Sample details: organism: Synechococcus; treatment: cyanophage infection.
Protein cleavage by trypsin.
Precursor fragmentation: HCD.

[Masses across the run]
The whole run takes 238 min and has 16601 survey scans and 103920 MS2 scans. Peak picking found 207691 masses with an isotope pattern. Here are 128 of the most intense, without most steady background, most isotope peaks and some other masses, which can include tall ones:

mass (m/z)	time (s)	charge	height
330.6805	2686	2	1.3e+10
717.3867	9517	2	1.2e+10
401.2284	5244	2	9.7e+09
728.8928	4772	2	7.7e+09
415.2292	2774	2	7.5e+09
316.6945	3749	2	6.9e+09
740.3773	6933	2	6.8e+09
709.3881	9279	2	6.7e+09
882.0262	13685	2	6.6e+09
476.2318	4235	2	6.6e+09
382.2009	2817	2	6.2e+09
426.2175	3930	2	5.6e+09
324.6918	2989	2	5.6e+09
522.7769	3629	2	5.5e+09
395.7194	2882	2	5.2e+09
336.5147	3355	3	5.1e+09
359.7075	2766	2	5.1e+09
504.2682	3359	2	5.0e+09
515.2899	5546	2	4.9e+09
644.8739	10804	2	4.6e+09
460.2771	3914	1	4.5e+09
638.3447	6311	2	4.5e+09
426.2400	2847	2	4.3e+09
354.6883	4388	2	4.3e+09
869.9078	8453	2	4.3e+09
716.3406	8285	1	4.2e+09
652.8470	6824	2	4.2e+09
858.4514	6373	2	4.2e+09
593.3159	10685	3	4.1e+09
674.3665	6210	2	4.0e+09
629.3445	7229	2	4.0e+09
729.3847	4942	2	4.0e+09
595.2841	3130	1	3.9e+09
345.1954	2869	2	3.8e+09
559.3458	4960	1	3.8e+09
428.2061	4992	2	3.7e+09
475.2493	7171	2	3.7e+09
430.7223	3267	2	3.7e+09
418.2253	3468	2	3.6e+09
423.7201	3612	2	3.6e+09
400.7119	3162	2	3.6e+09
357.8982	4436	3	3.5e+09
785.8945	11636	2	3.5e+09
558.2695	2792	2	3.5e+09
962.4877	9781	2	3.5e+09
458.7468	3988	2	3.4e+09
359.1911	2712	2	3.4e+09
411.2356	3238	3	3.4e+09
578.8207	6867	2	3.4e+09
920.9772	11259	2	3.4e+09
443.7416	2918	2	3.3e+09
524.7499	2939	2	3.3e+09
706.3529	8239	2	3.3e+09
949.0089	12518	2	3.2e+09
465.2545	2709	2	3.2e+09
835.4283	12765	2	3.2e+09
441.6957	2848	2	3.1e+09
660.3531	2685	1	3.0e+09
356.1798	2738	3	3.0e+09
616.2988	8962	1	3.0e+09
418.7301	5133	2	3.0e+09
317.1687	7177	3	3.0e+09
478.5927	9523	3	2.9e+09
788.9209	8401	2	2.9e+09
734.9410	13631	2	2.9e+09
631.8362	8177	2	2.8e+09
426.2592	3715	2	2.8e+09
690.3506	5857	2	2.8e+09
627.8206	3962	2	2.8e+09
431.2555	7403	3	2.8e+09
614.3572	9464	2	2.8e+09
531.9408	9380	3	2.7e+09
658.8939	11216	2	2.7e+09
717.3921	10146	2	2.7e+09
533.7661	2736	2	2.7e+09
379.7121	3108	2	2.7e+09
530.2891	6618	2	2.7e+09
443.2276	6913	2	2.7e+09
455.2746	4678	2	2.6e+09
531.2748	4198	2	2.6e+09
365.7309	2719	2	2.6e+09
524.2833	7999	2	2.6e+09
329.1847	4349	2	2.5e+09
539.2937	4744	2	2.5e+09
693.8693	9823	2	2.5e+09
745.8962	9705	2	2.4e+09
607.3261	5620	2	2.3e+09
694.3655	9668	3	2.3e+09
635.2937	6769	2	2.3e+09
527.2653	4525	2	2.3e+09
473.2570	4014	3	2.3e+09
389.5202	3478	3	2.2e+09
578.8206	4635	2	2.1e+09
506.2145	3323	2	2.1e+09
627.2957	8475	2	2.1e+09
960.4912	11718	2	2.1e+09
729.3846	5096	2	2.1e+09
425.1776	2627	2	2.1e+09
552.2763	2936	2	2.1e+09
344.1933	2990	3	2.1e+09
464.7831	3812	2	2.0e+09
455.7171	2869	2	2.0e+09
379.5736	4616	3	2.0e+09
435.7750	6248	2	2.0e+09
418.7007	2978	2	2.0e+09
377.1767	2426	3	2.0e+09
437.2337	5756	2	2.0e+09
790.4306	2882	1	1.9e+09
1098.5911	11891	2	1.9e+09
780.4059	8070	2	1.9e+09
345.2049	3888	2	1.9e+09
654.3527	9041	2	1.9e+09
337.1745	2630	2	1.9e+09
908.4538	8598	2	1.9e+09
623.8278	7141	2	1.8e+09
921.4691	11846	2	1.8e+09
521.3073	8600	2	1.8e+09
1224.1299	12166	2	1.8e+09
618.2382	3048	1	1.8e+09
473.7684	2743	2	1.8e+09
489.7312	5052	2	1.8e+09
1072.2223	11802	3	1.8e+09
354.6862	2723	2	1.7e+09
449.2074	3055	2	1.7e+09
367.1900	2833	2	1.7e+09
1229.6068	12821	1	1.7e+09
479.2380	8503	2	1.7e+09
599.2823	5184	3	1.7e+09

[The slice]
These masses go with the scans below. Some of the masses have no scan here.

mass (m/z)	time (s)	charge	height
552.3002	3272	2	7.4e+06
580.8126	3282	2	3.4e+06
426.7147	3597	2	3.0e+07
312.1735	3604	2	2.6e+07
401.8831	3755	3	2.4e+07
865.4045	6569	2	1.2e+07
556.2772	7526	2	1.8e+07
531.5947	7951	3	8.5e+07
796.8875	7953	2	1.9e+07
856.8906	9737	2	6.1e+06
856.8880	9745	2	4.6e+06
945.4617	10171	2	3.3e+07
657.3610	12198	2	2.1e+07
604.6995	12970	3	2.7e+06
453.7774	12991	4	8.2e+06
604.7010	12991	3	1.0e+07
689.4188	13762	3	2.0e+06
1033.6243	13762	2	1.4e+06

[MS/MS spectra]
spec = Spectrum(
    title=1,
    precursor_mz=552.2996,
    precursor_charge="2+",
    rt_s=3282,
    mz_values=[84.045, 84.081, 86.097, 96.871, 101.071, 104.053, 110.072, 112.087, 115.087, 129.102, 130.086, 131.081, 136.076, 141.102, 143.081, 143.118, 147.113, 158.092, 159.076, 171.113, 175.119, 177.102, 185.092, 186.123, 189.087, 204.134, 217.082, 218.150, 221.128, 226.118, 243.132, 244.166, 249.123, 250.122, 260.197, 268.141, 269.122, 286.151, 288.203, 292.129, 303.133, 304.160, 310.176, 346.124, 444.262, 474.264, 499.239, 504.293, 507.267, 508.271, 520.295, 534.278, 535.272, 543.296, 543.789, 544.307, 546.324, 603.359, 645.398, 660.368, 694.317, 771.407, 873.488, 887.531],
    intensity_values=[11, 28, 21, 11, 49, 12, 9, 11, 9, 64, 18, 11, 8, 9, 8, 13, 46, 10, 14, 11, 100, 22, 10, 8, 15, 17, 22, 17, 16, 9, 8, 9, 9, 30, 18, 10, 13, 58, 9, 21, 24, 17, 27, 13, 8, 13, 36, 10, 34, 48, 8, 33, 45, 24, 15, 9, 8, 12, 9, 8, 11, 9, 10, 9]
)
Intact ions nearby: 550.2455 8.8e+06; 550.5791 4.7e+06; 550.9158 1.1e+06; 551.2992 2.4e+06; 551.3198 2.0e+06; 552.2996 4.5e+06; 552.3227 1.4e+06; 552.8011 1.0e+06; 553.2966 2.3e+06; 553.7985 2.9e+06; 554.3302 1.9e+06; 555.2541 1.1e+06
Potential peptides:
1) SEELVKAEAK (confident)
Ion assignments: 129.102 (y1-H2O), 147.113 (y1), 84.081 (K-NH3 immonium), 543.296 (precursor-H2O++), 217.082 (b2), 86.097 (L/I immonium), 130.086 (y1-NH3), 218.150 (y2), 543.789 (precursor-NH3++), 189.087 (a2), 346.124 (b3), 84.045 (E-H2O immonium), 645.398 (y6), 444.262 (y8++), 546.324 (y5)

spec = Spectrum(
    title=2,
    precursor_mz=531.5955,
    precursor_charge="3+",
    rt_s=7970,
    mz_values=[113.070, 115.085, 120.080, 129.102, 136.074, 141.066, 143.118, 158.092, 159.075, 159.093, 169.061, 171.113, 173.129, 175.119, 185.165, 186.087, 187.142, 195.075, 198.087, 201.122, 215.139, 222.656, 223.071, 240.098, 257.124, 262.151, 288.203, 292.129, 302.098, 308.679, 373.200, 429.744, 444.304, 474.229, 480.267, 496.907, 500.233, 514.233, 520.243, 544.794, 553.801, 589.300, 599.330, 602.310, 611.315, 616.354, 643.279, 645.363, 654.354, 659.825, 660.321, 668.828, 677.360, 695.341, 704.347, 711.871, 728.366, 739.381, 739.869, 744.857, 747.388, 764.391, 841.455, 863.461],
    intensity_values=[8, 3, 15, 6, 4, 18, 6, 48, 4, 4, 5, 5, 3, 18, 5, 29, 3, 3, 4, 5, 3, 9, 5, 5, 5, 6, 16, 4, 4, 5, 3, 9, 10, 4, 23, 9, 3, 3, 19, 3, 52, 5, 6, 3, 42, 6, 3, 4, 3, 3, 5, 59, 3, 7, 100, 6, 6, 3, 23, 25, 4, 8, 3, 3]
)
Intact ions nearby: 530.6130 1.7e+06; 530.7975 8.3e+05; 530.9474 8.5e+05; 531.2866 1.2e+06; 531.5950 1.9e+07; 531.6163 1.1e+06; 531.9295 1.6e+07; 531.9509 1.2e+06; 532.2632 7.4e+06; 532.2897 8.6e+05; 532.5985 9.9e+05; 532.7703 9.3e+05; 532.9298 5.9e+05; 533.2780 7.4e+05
Potential peptides:
1) NAADDFTLEGDLRR (confident)
Ion assignments: 704.347 (y12++), 668.828 (y11++), 553.801 (y9++), 158.092 (a2), 611.315 (y10++), 186.087 (b2), 739.869 (y13++), 480.267 (y8++), 175.119 (y1), 120.080 (F immonium), 444.304 (y3), 429.744 (y7++), 222.656 (y3++), 695.341 (y12-H2O++), 616.354 (y5), 599.330 (y5-NH3), 728.366 (y6-NH3), 257.124 (b3), 240.098 (b3-NH3), 169.061 (b2-NH3), 308.679 (y5++), 660.321 (y11-NH3++), 302.098 (internal ADD), 659.825 (y11-H2O++), 373.200 (y6++), 215.139 (internal TL), 841.455 (y7-NH3), 544.794 (y9-H2O++), 602.310 (y10-H2O++), 187.142 (internal TL-CO)

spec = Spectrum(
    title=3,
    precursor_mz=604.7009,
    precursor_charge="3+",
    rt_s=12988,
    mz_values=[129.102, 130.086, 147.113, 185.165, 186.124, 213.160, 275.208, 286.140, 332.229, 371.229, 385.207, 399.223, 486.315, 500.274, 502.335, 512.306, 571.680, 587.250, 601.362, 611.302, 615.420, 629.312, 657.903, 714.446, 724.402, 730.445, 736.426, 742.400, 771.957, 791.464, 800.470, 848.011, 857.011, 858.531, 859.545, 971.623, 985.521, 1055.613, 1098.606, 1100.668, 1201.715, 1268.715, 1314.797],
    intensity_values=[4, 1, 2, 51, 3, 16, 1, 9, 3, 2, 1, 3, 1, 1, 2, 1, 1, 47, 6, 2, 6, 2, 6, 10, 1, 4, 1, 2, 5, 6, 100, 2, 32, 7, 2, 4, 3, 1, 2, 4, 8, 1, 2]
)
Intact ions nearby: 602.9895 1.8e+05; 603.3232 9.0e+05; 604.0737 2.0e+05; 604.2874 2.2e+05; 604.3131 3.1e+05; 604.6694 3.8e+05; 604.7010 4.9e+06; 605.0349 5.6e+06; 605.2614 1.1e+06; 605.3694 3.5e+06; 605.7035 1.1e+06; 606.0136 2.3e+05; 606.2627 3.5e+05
Potential peptides:
1) VLGDLLTELKDLGLGKK (confident)
Ion assignments: 800.470 (y15++), 185.165 (a2), 857.011 (y16++), 213.160 (b2), 714.446 (y13++), 286.140 (internal LGD), 1201.715 (y11), 657.903 (y12++), 615.420 (y6), 791.464 (y15-H2O++), 601.362 (y11++), 771.957 (y14++), 129.102 (y1-H2O), 971.623 (y9), 730.445 (y7), 1100.668 (y10), 186.124 (internal GK), 399.223 (internal LGDL), 332.229 (y3), 147.113 (y1), 502.335 (y5), 371.229 (internal ELK), 848.011 (y16-H2O++), 1314.797 (y12), 385.207 (b4), 130.086 (y1-NH3), 571.680 (y16+++), 486.315 (y9++), 275.208 (y2)

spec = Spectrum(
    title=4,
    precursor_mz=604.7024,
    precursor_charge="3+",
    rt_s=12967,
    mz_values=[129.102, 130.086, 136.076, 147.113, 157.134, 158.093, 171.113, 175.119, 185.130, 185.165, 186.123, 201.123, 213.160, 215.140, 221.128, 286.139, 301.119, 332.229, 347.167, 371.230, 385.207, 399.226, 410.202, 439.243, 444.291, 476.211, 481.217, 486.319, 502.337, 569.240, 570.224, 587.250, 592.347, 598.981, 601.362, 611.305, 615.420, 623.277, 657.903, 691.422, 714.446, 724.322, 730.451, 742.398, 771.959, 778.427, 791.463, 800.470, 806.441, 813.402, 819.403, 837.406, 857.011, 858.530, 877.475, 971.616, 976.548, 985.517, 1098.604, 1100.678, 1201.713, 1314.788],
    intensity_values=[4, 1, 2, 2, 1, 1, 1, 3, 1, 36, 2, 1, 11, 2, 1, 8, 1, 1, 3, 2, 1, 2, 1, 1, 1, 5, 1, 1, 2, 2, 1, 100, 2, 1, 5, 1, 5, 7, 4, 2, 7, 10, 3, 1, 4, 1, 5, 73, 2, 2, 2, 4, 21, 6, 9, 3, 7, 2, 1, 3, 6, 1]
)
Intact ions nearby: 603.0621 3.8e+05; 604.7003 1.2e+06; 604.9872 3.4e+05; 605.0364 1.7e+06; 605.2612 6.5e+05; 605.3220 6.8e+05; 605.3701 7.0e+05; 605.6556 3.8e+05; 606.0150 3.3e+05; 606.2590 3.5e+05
Same precursor as scan 3 and at about the same time. The peaks in common include that scan's y11, y11++, y12, y12++, y13++, y14++, y15++ and y16++.
Potential peptides:
1) VLGDLLTELKDLGLGKK (confident)
Ion assignments: 800.470 (y15++), 185.165 (a2), 857.011 (y16++), 213.160 (b2), 286.139 (internal LGD), 714.446 (y13++), 858.530 (y8), 1201.713 (y11), 791.463 (y15-H2O++), 601.362 (y11++), 615.420 (y6), 657.903 (y12++), 129.102 (y1-H2O), 771.959 (y14++), 730.451 (y7), 1100.678 (y10), 971.616 (y9), 399.226 (internal LGDL), 147.113 (y1), 186.123 (internal GK), 371.230 (internal ELK), 502.337 (y5), 215.140 (internal LT), 332.229 (y3), 1314.788 (y12), 486.319 (y9++), 385.207 (b4), 171.113 (internal LG), 130.086 (y1-NH3)

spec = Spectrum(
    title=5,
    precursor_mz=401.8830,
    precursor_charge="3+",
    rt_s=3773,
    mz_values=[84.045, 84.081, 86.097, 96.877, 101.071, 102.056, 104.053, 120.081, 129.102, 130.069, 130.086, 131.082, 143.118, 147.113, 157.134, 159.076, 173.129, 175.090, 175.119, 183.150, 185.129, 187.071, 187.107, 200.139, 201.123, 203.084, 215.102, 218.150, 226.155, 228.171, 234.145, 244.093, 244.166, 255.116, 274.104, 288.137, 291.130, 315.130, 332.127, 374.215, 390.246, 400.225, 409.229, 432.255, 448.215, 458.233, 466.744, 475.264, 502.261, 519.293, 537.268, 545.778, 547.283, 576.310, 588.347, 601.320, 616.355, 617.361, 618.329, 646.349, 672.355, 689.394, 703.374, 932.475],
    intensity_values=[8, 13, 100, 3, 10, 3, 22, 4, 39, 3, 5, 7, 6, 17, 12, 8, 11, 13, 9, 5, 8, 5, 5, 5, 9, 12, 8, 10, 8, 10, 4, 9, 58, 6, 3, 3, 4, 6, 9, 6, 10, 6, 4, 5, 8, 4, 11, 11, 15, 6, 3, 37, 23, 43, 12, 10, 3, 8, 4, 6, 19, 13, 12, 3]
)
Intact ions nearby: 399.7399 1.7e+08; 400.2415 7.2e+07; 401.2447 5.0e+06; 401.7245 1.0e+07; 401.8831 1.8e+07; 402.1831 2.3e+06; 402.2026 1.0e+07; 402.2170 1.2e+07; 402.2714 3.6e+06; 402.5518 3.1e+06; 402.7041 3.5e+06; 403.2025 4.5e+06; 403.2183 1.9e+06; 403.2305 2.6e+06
Potential peptides:
1) LSADQIGESRK (confident)
Ion assignments: 86.097 (L/I immonium), 244.166 (a3), 576.310 (y5), 129.102 (y1-H2O), 545.778 (y10++), 147.113 (y1), 502.261 (y9++), 689.394 (y6), 84.081 (K-NH3 immonium), 466.744 (y8++), 173.129 (a2), 101.071 (Q immonium), 390.246 (y3), 201.123 (b2), 244.093 (internal DQ), 159.076 (internal SA), 84.045 (E-H2O immonium), 131.082 (internal SA-CO), 400.225 (y7-H2O++), 315.130 (internal ADQ), 519.293 (y4), 130.086 (y1-NH3), 187.071 (internal AD), 409.229 (y7++), 458.233 (y8-NH3++), 537.268 (y10-NH3++), 102.056 (E immonium), 932.475 (y8), 274.104 (internal SAD)

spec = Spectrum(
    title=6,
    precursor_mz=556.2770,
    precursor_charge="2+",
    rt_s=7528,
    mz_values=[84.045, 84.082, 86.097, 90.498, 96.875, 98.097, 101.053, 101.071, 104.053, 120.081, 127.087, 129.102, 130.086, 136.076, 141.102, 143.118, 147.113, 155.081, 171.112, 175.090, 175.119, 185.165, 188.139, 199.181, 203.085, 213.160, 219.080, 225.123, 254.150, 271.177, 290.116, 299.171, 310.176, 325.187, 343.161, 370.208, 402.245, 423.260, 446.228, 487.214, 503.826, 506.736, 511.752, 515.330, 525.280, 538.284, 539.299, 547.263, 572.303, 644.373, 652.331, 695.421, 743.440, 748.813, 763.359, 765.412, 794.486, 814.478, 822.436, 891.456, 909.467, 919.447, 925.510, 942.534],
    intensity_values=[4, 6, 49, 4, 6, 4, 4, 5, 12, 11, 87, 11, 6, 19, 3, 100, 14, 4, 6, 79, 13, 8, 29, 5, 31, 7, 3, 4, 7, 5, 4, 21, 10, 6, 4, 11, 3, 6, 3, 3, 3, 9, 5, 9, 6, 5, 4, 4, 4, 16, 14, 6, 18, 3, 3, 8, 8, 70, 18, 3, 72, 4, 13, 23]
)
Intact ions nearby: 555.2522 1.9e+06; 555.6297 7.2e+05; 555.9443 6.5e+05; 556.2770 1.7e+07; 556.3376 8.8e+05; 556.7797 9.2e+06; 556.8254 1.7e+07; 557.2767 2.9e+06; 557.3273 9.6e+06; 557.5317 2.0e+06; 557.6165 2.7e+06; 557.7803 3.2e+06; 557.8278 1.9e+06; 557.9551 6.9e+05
Potential peptides:
1) AMSGLNDLYK (confident)
Ion assignments: 175.090 (a2), 909.467 (y8), 86.097 (L/I immonium), 203.085 (b2), 136.076 (Y immonium), 822.436 (y7), 652.331 (y5), 147.113 (y1), 104.053 (M immonium), 129.102 (y1-H2O), 310.176 (y2), 765.412 (y6), 84.082 (K-NH3 immonium), 423.260 (y3), 130.086 (y1-NH3), 538.284 (y4), 511.752 (y9-H2O++), 343.161 (internal LND), 290.116 (b3), 891.456 (y8-H2O), 446.228 (y8-H2O++)

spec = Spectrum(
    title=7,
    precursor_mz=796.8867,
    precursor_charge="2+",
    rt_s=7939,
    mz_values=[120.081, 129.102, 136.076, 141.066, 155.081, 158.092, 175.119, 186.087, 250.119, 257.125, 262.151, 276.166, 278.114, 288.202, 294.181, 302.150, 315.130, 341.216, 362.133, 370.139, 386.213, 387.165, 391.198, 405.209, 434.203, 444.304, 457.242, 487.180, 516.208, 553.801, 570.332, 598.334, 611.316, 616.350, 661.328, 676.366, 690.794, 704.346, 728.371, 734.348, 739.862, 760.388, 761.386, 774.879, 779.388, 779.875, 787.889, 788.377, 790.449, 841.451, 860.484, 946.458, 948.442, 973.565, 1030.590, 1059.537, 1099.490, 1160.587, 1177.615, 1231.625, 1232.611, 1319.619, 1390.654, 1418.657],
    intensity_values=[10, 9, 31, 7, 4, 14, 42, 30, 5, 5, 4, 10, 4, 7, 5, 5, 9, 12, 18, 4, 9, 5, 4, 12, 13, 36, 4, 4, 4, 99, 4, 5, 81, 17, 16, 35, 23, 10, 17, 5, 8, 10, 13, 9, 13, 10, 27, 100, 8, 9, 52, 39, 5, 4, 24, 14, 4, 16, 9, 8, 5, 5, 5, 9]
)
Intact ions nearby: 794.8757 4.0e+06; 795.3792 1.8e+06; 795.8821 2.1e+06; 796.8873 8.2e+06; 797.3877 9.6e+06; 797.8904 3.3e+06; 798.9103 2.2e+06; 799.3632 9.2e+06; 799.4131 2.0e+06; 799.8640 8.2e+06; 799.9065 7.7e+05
The same neutral mass as scan 2, at another charge. Shared peaks include that scan's b3, y1, y3, y5, y9++, y10++, y12++ and y13++.
Potential peptides:
1) NAADDFTLEGDLRR (confident)
Ion assignments: 788.377 (precursor-NH3++), 553.801 (y9++), 611.316 (y10++), 175.119 (y1), 444.304 (y3), 186.087 (b2), 787.889 (precursor-H2O++), 728.371 (y6-NH3), 616.350 (y5), 158.092 (a2), 120.081 (F immonium), 704.346 (y12++), 841.451 (y7-NH3), 1418.657 (b13), 739.862 (y13++), 1390.654 (y12-NH3), 257.125 (b3), 1319.619 (y11-NH3), 487.180 (b5)

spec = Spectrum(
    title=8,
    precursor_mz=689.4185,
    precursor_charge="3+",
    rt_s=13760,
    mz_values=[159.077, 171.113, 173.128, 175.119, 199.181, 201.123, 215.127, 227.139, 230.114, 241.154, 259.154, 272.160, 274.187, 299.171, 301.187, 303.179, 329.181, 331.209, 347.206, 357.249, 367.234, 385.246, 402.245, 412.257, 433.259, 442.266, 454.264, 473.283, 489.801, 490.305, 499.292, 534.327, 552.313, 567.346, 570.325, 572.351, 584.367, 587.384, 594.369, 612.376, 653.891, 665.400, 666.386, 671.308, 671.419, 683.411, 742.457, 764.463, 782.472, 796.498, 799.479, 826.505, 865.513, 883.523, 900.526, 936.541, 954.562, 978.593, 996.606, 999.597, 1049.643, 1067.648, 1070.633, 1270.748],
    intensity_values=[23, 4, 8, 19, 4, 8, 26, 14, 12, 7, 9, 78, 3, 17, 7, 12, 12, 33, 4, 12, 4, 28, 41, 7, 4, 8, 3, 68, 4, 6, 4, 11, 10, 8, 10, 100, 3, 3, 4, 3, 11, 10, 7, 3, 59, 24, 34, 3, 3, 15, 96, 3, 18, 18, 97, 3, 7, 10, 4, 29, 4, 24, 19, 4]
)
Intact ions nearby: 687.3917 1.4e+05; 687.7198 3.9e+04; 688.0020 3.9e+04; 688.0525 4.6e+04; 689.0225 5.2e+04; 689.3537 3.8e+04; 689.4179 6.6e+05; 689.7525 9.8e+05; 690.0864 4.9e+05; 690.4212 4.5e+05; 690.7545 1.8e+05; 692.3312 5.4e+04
Potential peptides:
1) SALIGQLLSLAVTGAVVAAGVR (confident)
Ion assignments: 572.351 (y6), 900.526 (y10), 799.479 (y9), 272.160 (b3), 473.283 (y5), 671.419 (y7), 402.245 (y4), 742.457 (y8), 331.209 (y3), 999.597 (y11), 385.246 (b4), 683.411 (b7), 1067.648 (b11), 159.077 (b2), 175.119 (y1), 1070.633 (y12), 883.523 (b9), 865.513 (b9-H2O), 299.171 (internal IGQ), 796.498 (b8), 329.181 (internal AVTG), 230.114 (internal TGA), 357.249 (a4), 570.325 (b6), 665.400 (b7-H2O), 978.593 (b10-H2O), 552.313 (b6-H2O), 201.123 (internal LS), 442.266 (b5), 173.128 (internal LS-CO), 666.386 (b7-NH3), 412.257 (internal LIGQ), 1270.748 (y14), 367.234 (b4-H2O), 1049.643 (b11-H2O), 996.606 (b10), 171.113 (internal IG), 274.187 (y2)

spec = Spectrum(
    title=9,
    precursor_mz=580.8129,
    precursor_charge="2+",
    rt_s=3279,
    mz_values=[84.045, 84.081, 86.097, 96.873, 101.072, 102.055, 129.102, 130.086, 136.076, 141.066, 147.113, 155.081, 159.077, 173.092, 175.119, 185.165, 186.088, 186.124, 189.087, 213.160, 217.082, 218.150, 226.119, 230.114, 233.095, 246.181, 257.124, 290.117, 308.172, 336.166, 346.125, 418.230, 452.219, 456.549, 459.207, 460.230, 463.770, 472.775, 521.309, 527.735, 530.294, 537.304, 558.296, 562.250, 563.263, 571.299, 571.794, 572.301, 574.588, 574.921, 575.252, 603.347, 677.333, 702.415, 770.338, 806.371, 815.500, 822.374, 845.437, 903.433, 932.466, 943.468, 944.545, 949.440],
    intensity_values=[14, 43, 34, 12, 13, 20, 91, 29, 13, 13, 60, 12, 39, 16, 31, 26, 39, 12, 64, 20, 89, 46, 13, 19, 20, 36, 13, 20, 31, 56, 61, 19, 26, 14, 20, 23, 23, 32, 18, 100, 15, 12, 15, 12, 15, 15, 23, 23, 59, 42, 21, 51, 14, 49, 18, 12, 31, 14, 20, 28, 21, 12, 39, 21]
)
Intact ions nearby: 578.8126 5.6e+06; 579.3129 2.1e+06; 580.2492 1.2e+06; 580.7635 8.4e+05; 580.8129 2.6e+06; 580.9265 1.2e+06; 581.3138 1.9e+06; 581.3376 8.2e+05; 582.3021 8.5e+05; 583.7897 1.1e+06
Relative to scan 1, the neutral mass is about 57.03 Da heavier. The peaks in common include scan 1's b2, b3, y1 and y2. Shifted by that mass, divided by the ion's charge: scan 1's y5 to 603.347, y6 to 702.415, y8++ to 472.775.
Potential peptides:
1) SEELVK[Carbamidomethyl]AEAK (probable)
Ion assignments: 129.102 (y1-H2O), 217.082 (b2), 189.087 (a2), 346.125 (b3), 147.113 (y1), 603.347 (y5), 702.415 (y6), 218.150 (y2), 84.081 (K-NH3 immonium), 944.545 (y8), 86.097 (L/I immonium), 472.775 (y8++), 815.500 (y7), 130.086 (y1-NH3), 463.770 (y8-H2O++), 572.301 (precursor-NH3++), 102.055 (E immonium), 459.207 (b4), 418.230 (y4), 84.045 (E-H2O immonium), 943.468 (b8)

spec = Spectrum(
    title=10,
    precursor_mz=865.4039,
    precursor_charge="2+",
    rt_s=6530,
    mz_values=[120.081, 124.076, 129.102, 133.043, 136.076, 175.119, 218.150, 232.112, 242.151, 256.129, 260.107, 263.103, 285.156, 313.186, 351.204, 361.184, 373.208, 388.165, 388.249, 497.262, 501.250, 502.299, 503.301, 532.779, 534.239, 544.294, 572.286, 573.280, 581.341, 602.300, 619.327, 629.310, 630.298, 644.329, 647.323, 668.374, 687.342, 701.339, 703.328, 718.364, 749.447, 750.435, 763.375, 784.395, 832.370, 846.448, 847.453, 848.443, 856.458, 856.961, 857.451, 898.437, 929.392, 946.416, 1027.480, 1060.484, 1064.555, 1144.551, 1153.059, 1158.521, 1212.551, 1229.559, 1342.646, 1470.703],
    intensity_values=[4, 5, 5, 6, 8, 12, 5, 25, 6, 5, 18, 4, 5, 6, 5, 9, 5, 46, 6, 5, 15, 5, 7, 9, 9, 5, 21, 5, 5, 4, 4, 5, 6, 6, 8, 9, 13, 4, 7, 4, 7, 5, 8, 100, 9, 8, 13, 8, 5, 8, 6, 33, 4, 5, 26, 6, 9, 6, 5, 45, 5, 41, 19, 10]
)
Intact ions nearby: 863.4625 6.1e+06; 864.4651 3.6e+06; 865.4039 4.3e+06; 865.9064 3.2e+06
Potential peptides:
1) C[Carbamidomethyl]VQLAMENPPTQGER (confident)
Ion assignments: 784.395 (y7), 388.165 (b3), 1158.521 (y10), 1229.559 (y11), 898.437 (y8), 1027.480 (y9), 232.112 (a2), 572.286 (b5), 1342.646 (y12), 260.107 (b2), 501.250 (b4), 687.342 (y6), 175.119 (y1), 1470.703 (y13), 361.184 (y3), 832.370 (b7), 703.328 (b6), 313.186 (internal QLA), 133.043 (a1), 242.151 (internal QL), 544.294 (a5), 946.416 (b8), 929.392 (b8-NH3)

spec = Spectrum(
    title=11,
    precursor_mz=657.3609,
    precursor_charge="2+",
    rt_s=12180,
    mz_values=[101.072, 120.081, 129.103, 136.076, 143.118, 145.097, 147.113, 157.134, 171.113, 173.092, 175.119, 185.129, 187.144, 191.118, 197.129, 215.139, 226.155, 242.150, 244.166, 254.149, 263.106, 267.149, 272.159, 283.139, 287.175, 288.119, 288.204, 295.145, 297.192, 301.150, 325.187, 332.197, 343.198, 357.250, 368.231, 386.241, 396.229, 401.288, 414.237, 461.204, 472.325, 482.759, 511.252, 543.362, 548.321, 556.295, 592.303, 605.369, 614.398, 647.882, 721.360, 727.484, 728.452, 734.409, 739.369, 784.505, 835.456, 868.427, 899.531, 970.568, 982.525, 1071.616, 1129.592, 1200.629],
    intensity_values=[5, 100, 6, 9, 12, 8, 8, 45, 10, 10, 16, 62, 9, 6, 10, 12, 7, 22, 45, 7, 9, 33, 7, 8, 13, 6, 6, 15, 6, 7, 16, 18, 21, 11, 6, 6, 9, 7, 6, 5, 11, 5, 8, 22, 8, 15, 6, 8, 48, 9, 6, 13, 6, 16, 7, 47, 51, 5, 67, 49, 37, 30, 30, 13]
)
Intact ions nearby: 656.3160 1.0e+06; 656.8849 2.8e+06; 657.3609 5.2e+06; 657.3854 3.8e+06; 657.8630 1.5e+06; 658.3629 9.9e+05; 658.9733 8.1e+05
Potential peptides:
1) IAFFTETFLPK (confident)
Ion assignments: 120.081 (F immonium), 185.129 (b2), 835.456 (y7), 157.134 (a2), 244.166 (y2), 982.525 (y8), 267.149 (internal FF-CO), 1129.592 (y9), 332.197 (b3), 734.409 (y6), 556.295 (y9-H2O++), 295.145 (internal FF), 1200.629 (y10), 357.250 (y3), 605.369 (y5), 147.113 (y1), 226.155 (y2-H2O), 129.103 (y1-H2O), 592.303 (y10-NH3++), 482.759 (y8-H2O++)
Apparently also in the isolation window: AGLTADGLAAALLR (2+), giving 175.119 (y1), 242.150 (b3), 288.204 (y2), 343.198 (b4), 401.288 (y3), 414.237 (b5), 472.325 (y4), 543.362 (y5), 614.398 (y6), 727.484 (y7), 784.505 (y8), 899.531 (y9), 970.568 (y10), 1071.616 (y11)

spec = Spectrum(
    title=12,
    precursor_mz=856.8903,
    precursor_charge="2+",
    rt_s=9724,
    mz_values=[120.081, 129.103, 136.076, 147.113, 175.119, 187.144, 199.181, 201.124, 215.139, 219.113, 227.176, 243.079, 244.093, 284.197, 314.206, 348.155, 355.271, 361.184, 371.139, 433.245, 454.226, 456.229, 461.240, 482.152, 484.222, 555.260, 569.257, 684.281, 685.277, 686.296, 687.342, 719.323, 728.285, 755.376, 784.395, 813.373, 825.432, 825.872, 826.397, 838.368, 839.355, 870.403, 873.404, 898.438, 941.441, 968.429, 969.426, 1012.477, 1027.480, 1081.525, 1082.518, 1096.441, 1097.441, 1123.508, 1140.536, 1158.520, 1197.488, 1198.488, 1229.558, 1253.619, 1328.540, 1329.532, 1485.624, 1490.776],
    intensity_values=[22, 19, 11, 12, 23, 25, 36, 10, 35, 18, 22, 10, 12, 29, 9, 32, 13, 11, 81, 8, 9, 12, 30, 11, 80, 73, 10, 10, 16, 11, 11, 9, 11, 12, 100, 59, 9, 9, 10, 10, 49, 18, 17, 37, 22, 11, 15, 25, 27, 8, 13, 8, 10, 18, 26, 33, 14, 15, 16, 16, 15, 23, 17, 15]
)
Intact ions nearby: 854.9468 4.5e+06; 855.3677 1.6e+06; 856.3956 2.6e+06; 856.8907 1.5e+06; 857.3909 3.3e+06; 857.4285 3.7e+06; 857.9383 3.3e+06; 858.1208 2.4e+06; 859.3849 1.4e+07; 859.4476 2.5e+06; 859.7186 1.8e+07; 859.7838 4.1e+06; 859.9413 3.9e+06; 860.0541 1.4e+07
Relative to scan 10, this peptide measures about 17.03 Da lighter. Recurring here: scan 10's y1, y3, y6, y7, y8, y9, y10 and y11. Moved by the same mass: that scan's b2 to 243.079, b3 to 371.139, b4 to 484.222, b5 to 555.260, b6 to 686.296.
Potential peptides:
1) C[Pyro-carbamidomethyl]VQLAMENPPTQGER (likely)
Ion assignments: 784.395 (y7), 371.139 (b3), 484.222 (b4), 555.260 (b5), 898.438 (y8), 1158.520 (y10), 1027.480 (y9), 175.119 (y1), 1229.558 (y11), 456.229 (a4), 687.342 (y6), 686.296 (b6), 361.184 (y3), 243.079 (b2)

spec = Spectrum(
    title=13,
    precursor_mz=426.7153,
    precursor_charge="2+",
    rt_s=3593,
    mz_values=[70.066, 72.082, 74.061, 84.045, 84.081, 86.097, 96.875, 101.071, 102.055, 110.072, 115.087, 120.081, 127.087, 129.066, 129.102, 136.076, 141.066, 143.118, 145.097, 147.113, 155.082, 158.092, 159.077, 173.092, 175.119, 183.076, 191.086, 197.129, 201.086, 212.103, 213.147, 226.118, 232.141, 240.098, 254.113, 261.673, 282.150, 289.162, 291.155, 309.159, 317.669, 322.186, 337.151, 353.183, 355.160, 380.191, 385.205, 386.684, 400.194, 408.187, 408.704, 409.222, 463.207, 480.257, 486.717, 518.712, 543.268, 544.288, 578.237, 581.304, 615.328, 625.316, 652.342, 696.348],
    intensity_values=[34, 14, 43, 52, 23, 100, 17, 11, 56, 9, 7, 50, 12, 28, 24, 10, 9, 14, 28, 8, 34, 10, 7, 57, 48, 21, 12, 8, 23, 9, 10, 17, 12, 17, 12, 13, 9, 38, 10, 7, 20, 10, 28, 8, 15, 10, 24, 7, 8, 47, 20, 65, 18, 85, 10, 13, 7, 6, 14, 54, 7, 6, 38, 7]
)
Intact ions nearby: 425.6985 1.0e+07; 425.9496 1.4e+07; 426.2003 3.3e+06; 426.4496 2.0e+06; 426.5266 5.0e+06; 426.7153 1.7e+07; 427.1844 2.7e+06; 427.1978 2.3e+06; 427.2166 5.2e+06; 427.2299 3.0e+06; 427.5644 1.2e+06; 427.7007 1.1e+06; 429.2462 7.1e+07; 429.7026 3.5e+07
Potential peptides:
1) EAATASFR (confident)
Ion assignments: 480.257 (y4), 409.222 (y3), 173.092 (a2), 102.055 (a1), 581.304 (y5), 84.045 (E-H2O immonium), 120.081 (F immonium), 175.119 (y1), 74.061 (T immonium), 652.342 (y6), 201.086 (b2), 183.076 (b2-H2O), 317.669 (y6-H2O++), 355.160 (b4-H2O), 254.113 (b3-H2O), 291.155 (y5++), 322.186 (y2), 158.092 (y1-NH3), 282.150 (y5-H2O++), 141.066 (internal AS-H2O), 353.183 (y7-H2O++), 159.077 (internal AS)

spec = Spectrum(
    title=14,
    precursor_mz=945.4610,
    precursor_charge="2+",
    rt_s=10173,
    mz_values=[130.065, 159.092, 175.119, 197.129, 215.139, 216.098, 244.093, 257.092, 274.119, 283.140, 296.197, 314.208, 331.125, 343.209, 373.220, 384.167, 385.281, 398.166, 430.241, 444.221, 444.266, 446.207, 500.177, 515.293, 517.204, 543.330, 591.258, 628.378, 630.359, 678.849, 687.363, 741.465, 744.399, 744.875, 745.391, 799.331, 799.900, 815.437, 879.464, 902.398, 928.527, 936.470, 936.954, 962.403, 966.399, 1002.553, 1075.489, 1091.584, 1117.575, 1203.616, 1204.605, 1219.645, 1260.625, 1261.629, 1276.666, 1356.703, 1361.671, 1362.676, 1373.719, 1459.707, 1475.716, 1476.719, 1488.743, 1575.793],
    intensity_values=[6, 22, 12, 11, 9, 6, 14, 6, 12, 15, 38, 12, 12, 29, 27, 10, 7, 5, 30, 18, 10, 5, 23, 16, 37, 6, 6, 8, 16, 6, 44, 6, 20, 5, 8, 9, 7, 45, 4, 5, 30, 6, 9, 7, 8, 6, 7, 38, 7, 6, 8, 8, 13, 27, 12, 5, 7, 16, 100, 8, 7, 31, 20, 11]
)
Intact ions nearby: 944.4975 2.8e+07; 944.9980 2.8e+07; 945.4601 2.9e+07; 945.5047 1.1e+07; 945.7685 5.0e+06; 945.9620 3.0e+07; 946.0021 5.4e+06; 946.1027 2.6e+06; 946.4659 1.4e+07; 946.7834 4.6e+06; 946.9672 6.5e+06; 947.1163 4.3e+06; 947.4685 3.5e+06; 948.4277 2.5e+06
Potential peptides:
1) WSQDPGQYIANSLSPAR (confident)
Ion assignments: 1373.719 (y13), 815.437 (y8), 687.363 (y13++), 1091.584 (y10), 517.204 (b4), 928.527 (y9), 430.241 (y4), 343.209 (y3), 500.177 (b4-NH3), 159.092 (W immonium), 1488.743 (y14), 744.399 (y7), 630.359 (y6), 283.140 (internal PGQ), 244.093 (internal QD), 331.125 (internal SQD), 274.119 (b2), 175.119 (y1), 1276.666 (y12), 384.167 (b3-H2O), 936.954 (precursor-NH3++), 799.331 (b7), 1219.645 (y11), 799.900 (y15-H2O++), 1075.489 (b9), 962.403 (b8), 678.849 (y13-NH3++), 216.098 (internal SQ), 543.330 (y5), 446.207 (internal PGQY), 744.875 (y14++), 398.166 (internal QDPG), 1356.703 (y13-NH3)
Apparently also in the isolation window: LTVVNTGSDMELLAAPTR (2+), giving 215.139 (b2), 314.208 (b3), 373.220 (y3), 515.293 (y5), 628.378 (y6), 741.465 (y7), 1260.625 (y12), 1361.671 (y13), 1475.716 (y14)

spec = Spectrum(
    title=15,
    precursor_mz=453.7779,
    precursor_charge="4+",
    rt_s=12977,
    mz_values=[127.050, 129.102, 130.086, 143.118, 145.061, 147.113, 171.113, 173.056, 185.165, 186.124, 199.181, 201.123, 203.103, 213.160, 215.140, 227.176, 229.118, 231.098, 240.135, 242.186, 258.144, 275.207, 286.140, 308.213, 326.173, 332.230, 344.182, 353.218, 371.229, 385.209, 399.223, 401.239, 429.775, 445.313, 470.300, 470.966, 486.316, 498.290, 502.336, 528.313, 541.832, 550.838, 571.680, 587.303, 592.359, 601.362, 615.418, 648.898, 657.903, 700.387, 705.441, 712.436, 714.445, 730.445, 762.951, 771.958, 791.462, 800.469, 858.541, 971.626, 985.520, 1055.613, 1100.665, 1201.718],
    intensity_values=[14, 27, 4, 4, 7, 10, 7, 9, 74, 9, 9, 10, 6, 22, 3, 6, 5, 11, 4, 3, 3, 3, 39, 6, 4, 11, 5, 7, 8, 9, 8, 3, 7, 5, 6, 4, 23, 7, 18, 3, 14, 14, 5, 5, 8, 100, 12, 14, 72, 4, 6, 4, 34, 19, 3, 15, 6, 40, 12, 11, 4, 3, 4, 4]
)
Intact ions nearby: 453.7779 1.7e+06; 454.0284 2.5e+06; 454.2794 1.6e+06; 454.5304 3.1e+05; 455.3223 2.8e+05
The same neutral mass as scan 3, at another charge and at about the same time. Shared peaks include that scan's y10, y11, y11++, y12++, y13++, y14++, y15++ and y16+++.
Potential peptides:
1) VLGDLLTELKDLGLGKK (confident)
Ion assignments: 601.362 (y11++), 185.165 (a2), 657.903 (y12++), 800.469 (y15++), 286.140 (internal LGD), 714.445 (y13++), 129.102 (y1-H2O), 486.316 (y9++), 213.160 (b2), 730.445 (y7), 502.336 (y5), 771.958 (y14++), 550.838 (y10++), 648.898 (y12-H2O++), 615.418 (y6), 858.541 (y8), 231.098 (internal TE), 332.230 (y3), 971.626 (y9), 147.113 (y1), 201.123 (internal DL-CO), 199.181 (internal LL-CO), 173.056 (internal GD), 385.209 (b4), 186.124 (internal GK), 399.223 (internal LGDL), 592.359 (y11-H2O++), 371.229 (internal ELK), 498.290 (b5), 171.113 (internal LG), 353.218 (internal ELK-H2O), 145.061 (internal GD-CO), 429.775 (y8++), 705.441 (y13-H2O++), 791.462 (y15-H2O++), 203.103 (internal TE-CO), 470.300 (a5), 227.176 (internal LL), 308.213 (y6++), 229.118 (internal DL), 344.182 (internal LTE), 445.313 (y4), 571.680 (y16+++), 130.086 (y1-NH3), 1100.665 (y10), 1201.718 (y11), 326.173 (internal LTE-H2O), 143.118 (internal LG-CO), 401.239 (y11+++), 215.140 (internal LT), 762.951 (y14-H2O++), 242.186 (a3), 275.207 (y2)

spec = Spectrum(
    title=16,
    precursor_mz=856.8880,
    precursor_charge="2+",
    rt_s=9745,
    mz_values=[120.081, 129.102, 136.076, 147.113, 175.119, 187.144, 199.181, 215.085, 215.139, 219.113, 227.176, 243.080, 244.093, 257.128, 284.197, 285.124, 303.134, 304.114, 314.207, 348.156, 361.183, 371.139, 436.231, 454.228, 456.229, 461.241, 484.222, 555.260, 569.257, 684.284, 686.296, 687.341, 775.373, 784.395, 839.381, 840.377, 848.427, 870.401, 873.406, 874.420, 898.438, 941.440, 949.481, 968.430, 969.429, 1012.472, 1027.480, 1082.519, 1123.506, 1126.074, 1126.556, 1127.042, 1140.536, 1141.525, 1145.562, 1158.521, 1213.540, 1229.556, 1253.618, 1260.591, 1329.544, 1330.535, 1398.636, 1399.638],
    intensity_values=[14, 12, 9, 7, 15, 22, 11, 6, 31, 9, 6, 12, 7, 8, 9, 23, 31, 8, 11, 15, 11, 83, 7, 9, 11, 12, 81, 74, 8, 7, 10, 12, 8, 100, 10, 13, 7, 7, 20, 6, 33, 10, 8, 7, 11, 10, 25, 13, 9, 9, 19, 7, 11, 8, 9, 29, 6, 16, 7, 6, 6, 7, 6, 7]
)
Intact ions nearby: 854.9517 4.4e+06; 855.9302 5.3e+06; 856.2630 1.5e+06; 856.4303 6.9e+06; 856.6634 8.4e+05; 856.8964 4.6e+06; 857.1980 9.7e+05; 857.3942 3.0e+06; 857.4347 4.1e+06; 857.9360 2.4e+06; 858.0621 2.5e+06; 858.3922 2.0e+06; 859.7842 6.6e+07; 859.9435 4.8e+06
Relative to scan 10, the neutral mass is about 17.03 Da lighter. Recurring here: scan 10's y1, y3, y6, y7, y8, y9, y10 and y11. Moved by the same mass: that scan's b2 to 243.080, b3 to 371.139, b4 to 484.222, b5 to 555.260, b6 to 686.296.
Potential peptides:
1) C[Pyro-carbamidomethyl]VQLAMENPPTQGER (likely)
Ion assignments: 784.395 (y7), 371.139 (b3), 484.222 (b4), 555.260 (b5), 898.438 (y8), 1158.521 (y10), 1027.480 (y9), 1229.556 (y11), 175.119 (y1), 687.341 (y6), 243.080 (b2), 361.183 (y3), 456.229 (a4), 686.296 (b6), 244.093 (internal EN), 215.085 (a2)

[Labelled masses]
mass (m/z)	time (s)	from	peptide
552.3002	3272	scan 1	SEELVKAEAK
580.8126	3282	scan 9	SEELVK[Carbamidomethyl]AEAK
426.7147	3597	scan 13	EAATASFR
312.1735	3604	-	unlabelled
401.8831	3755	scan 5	LSADQIGESRK
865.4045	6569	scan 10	C[Carbamidomethyl]VQLAMENPPTQGER
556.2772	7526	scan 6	AMSGLNDLYK
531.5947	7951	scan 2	NAADDFTLEGDLRR
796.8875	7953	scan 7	NAADDFTLEGDLRR
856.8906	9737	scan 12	C[Pyro-carbamidomethyl]VQLAMENPPTQGER (uncertain)
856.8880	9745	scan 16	C[Pyro-carbamidomethyl]VQLAMENPPTQGER (uncertain)
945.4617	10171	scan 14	WSQDPGQYIANSLSPAR
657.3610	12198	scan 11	IAFFTETFLPK
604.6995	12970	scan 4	VLGDLLTELKDLGLGKK
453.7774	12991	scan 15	VLGDLLTELKDLGLGKK
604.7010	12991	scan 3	VLGDLLTELKDLGLGKK
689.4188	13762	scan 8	SALIGQLLSLAVTGAVVAAGVR
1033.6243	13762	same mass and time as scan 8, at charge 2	SALIGQLLSLAVTGAVVAAGVR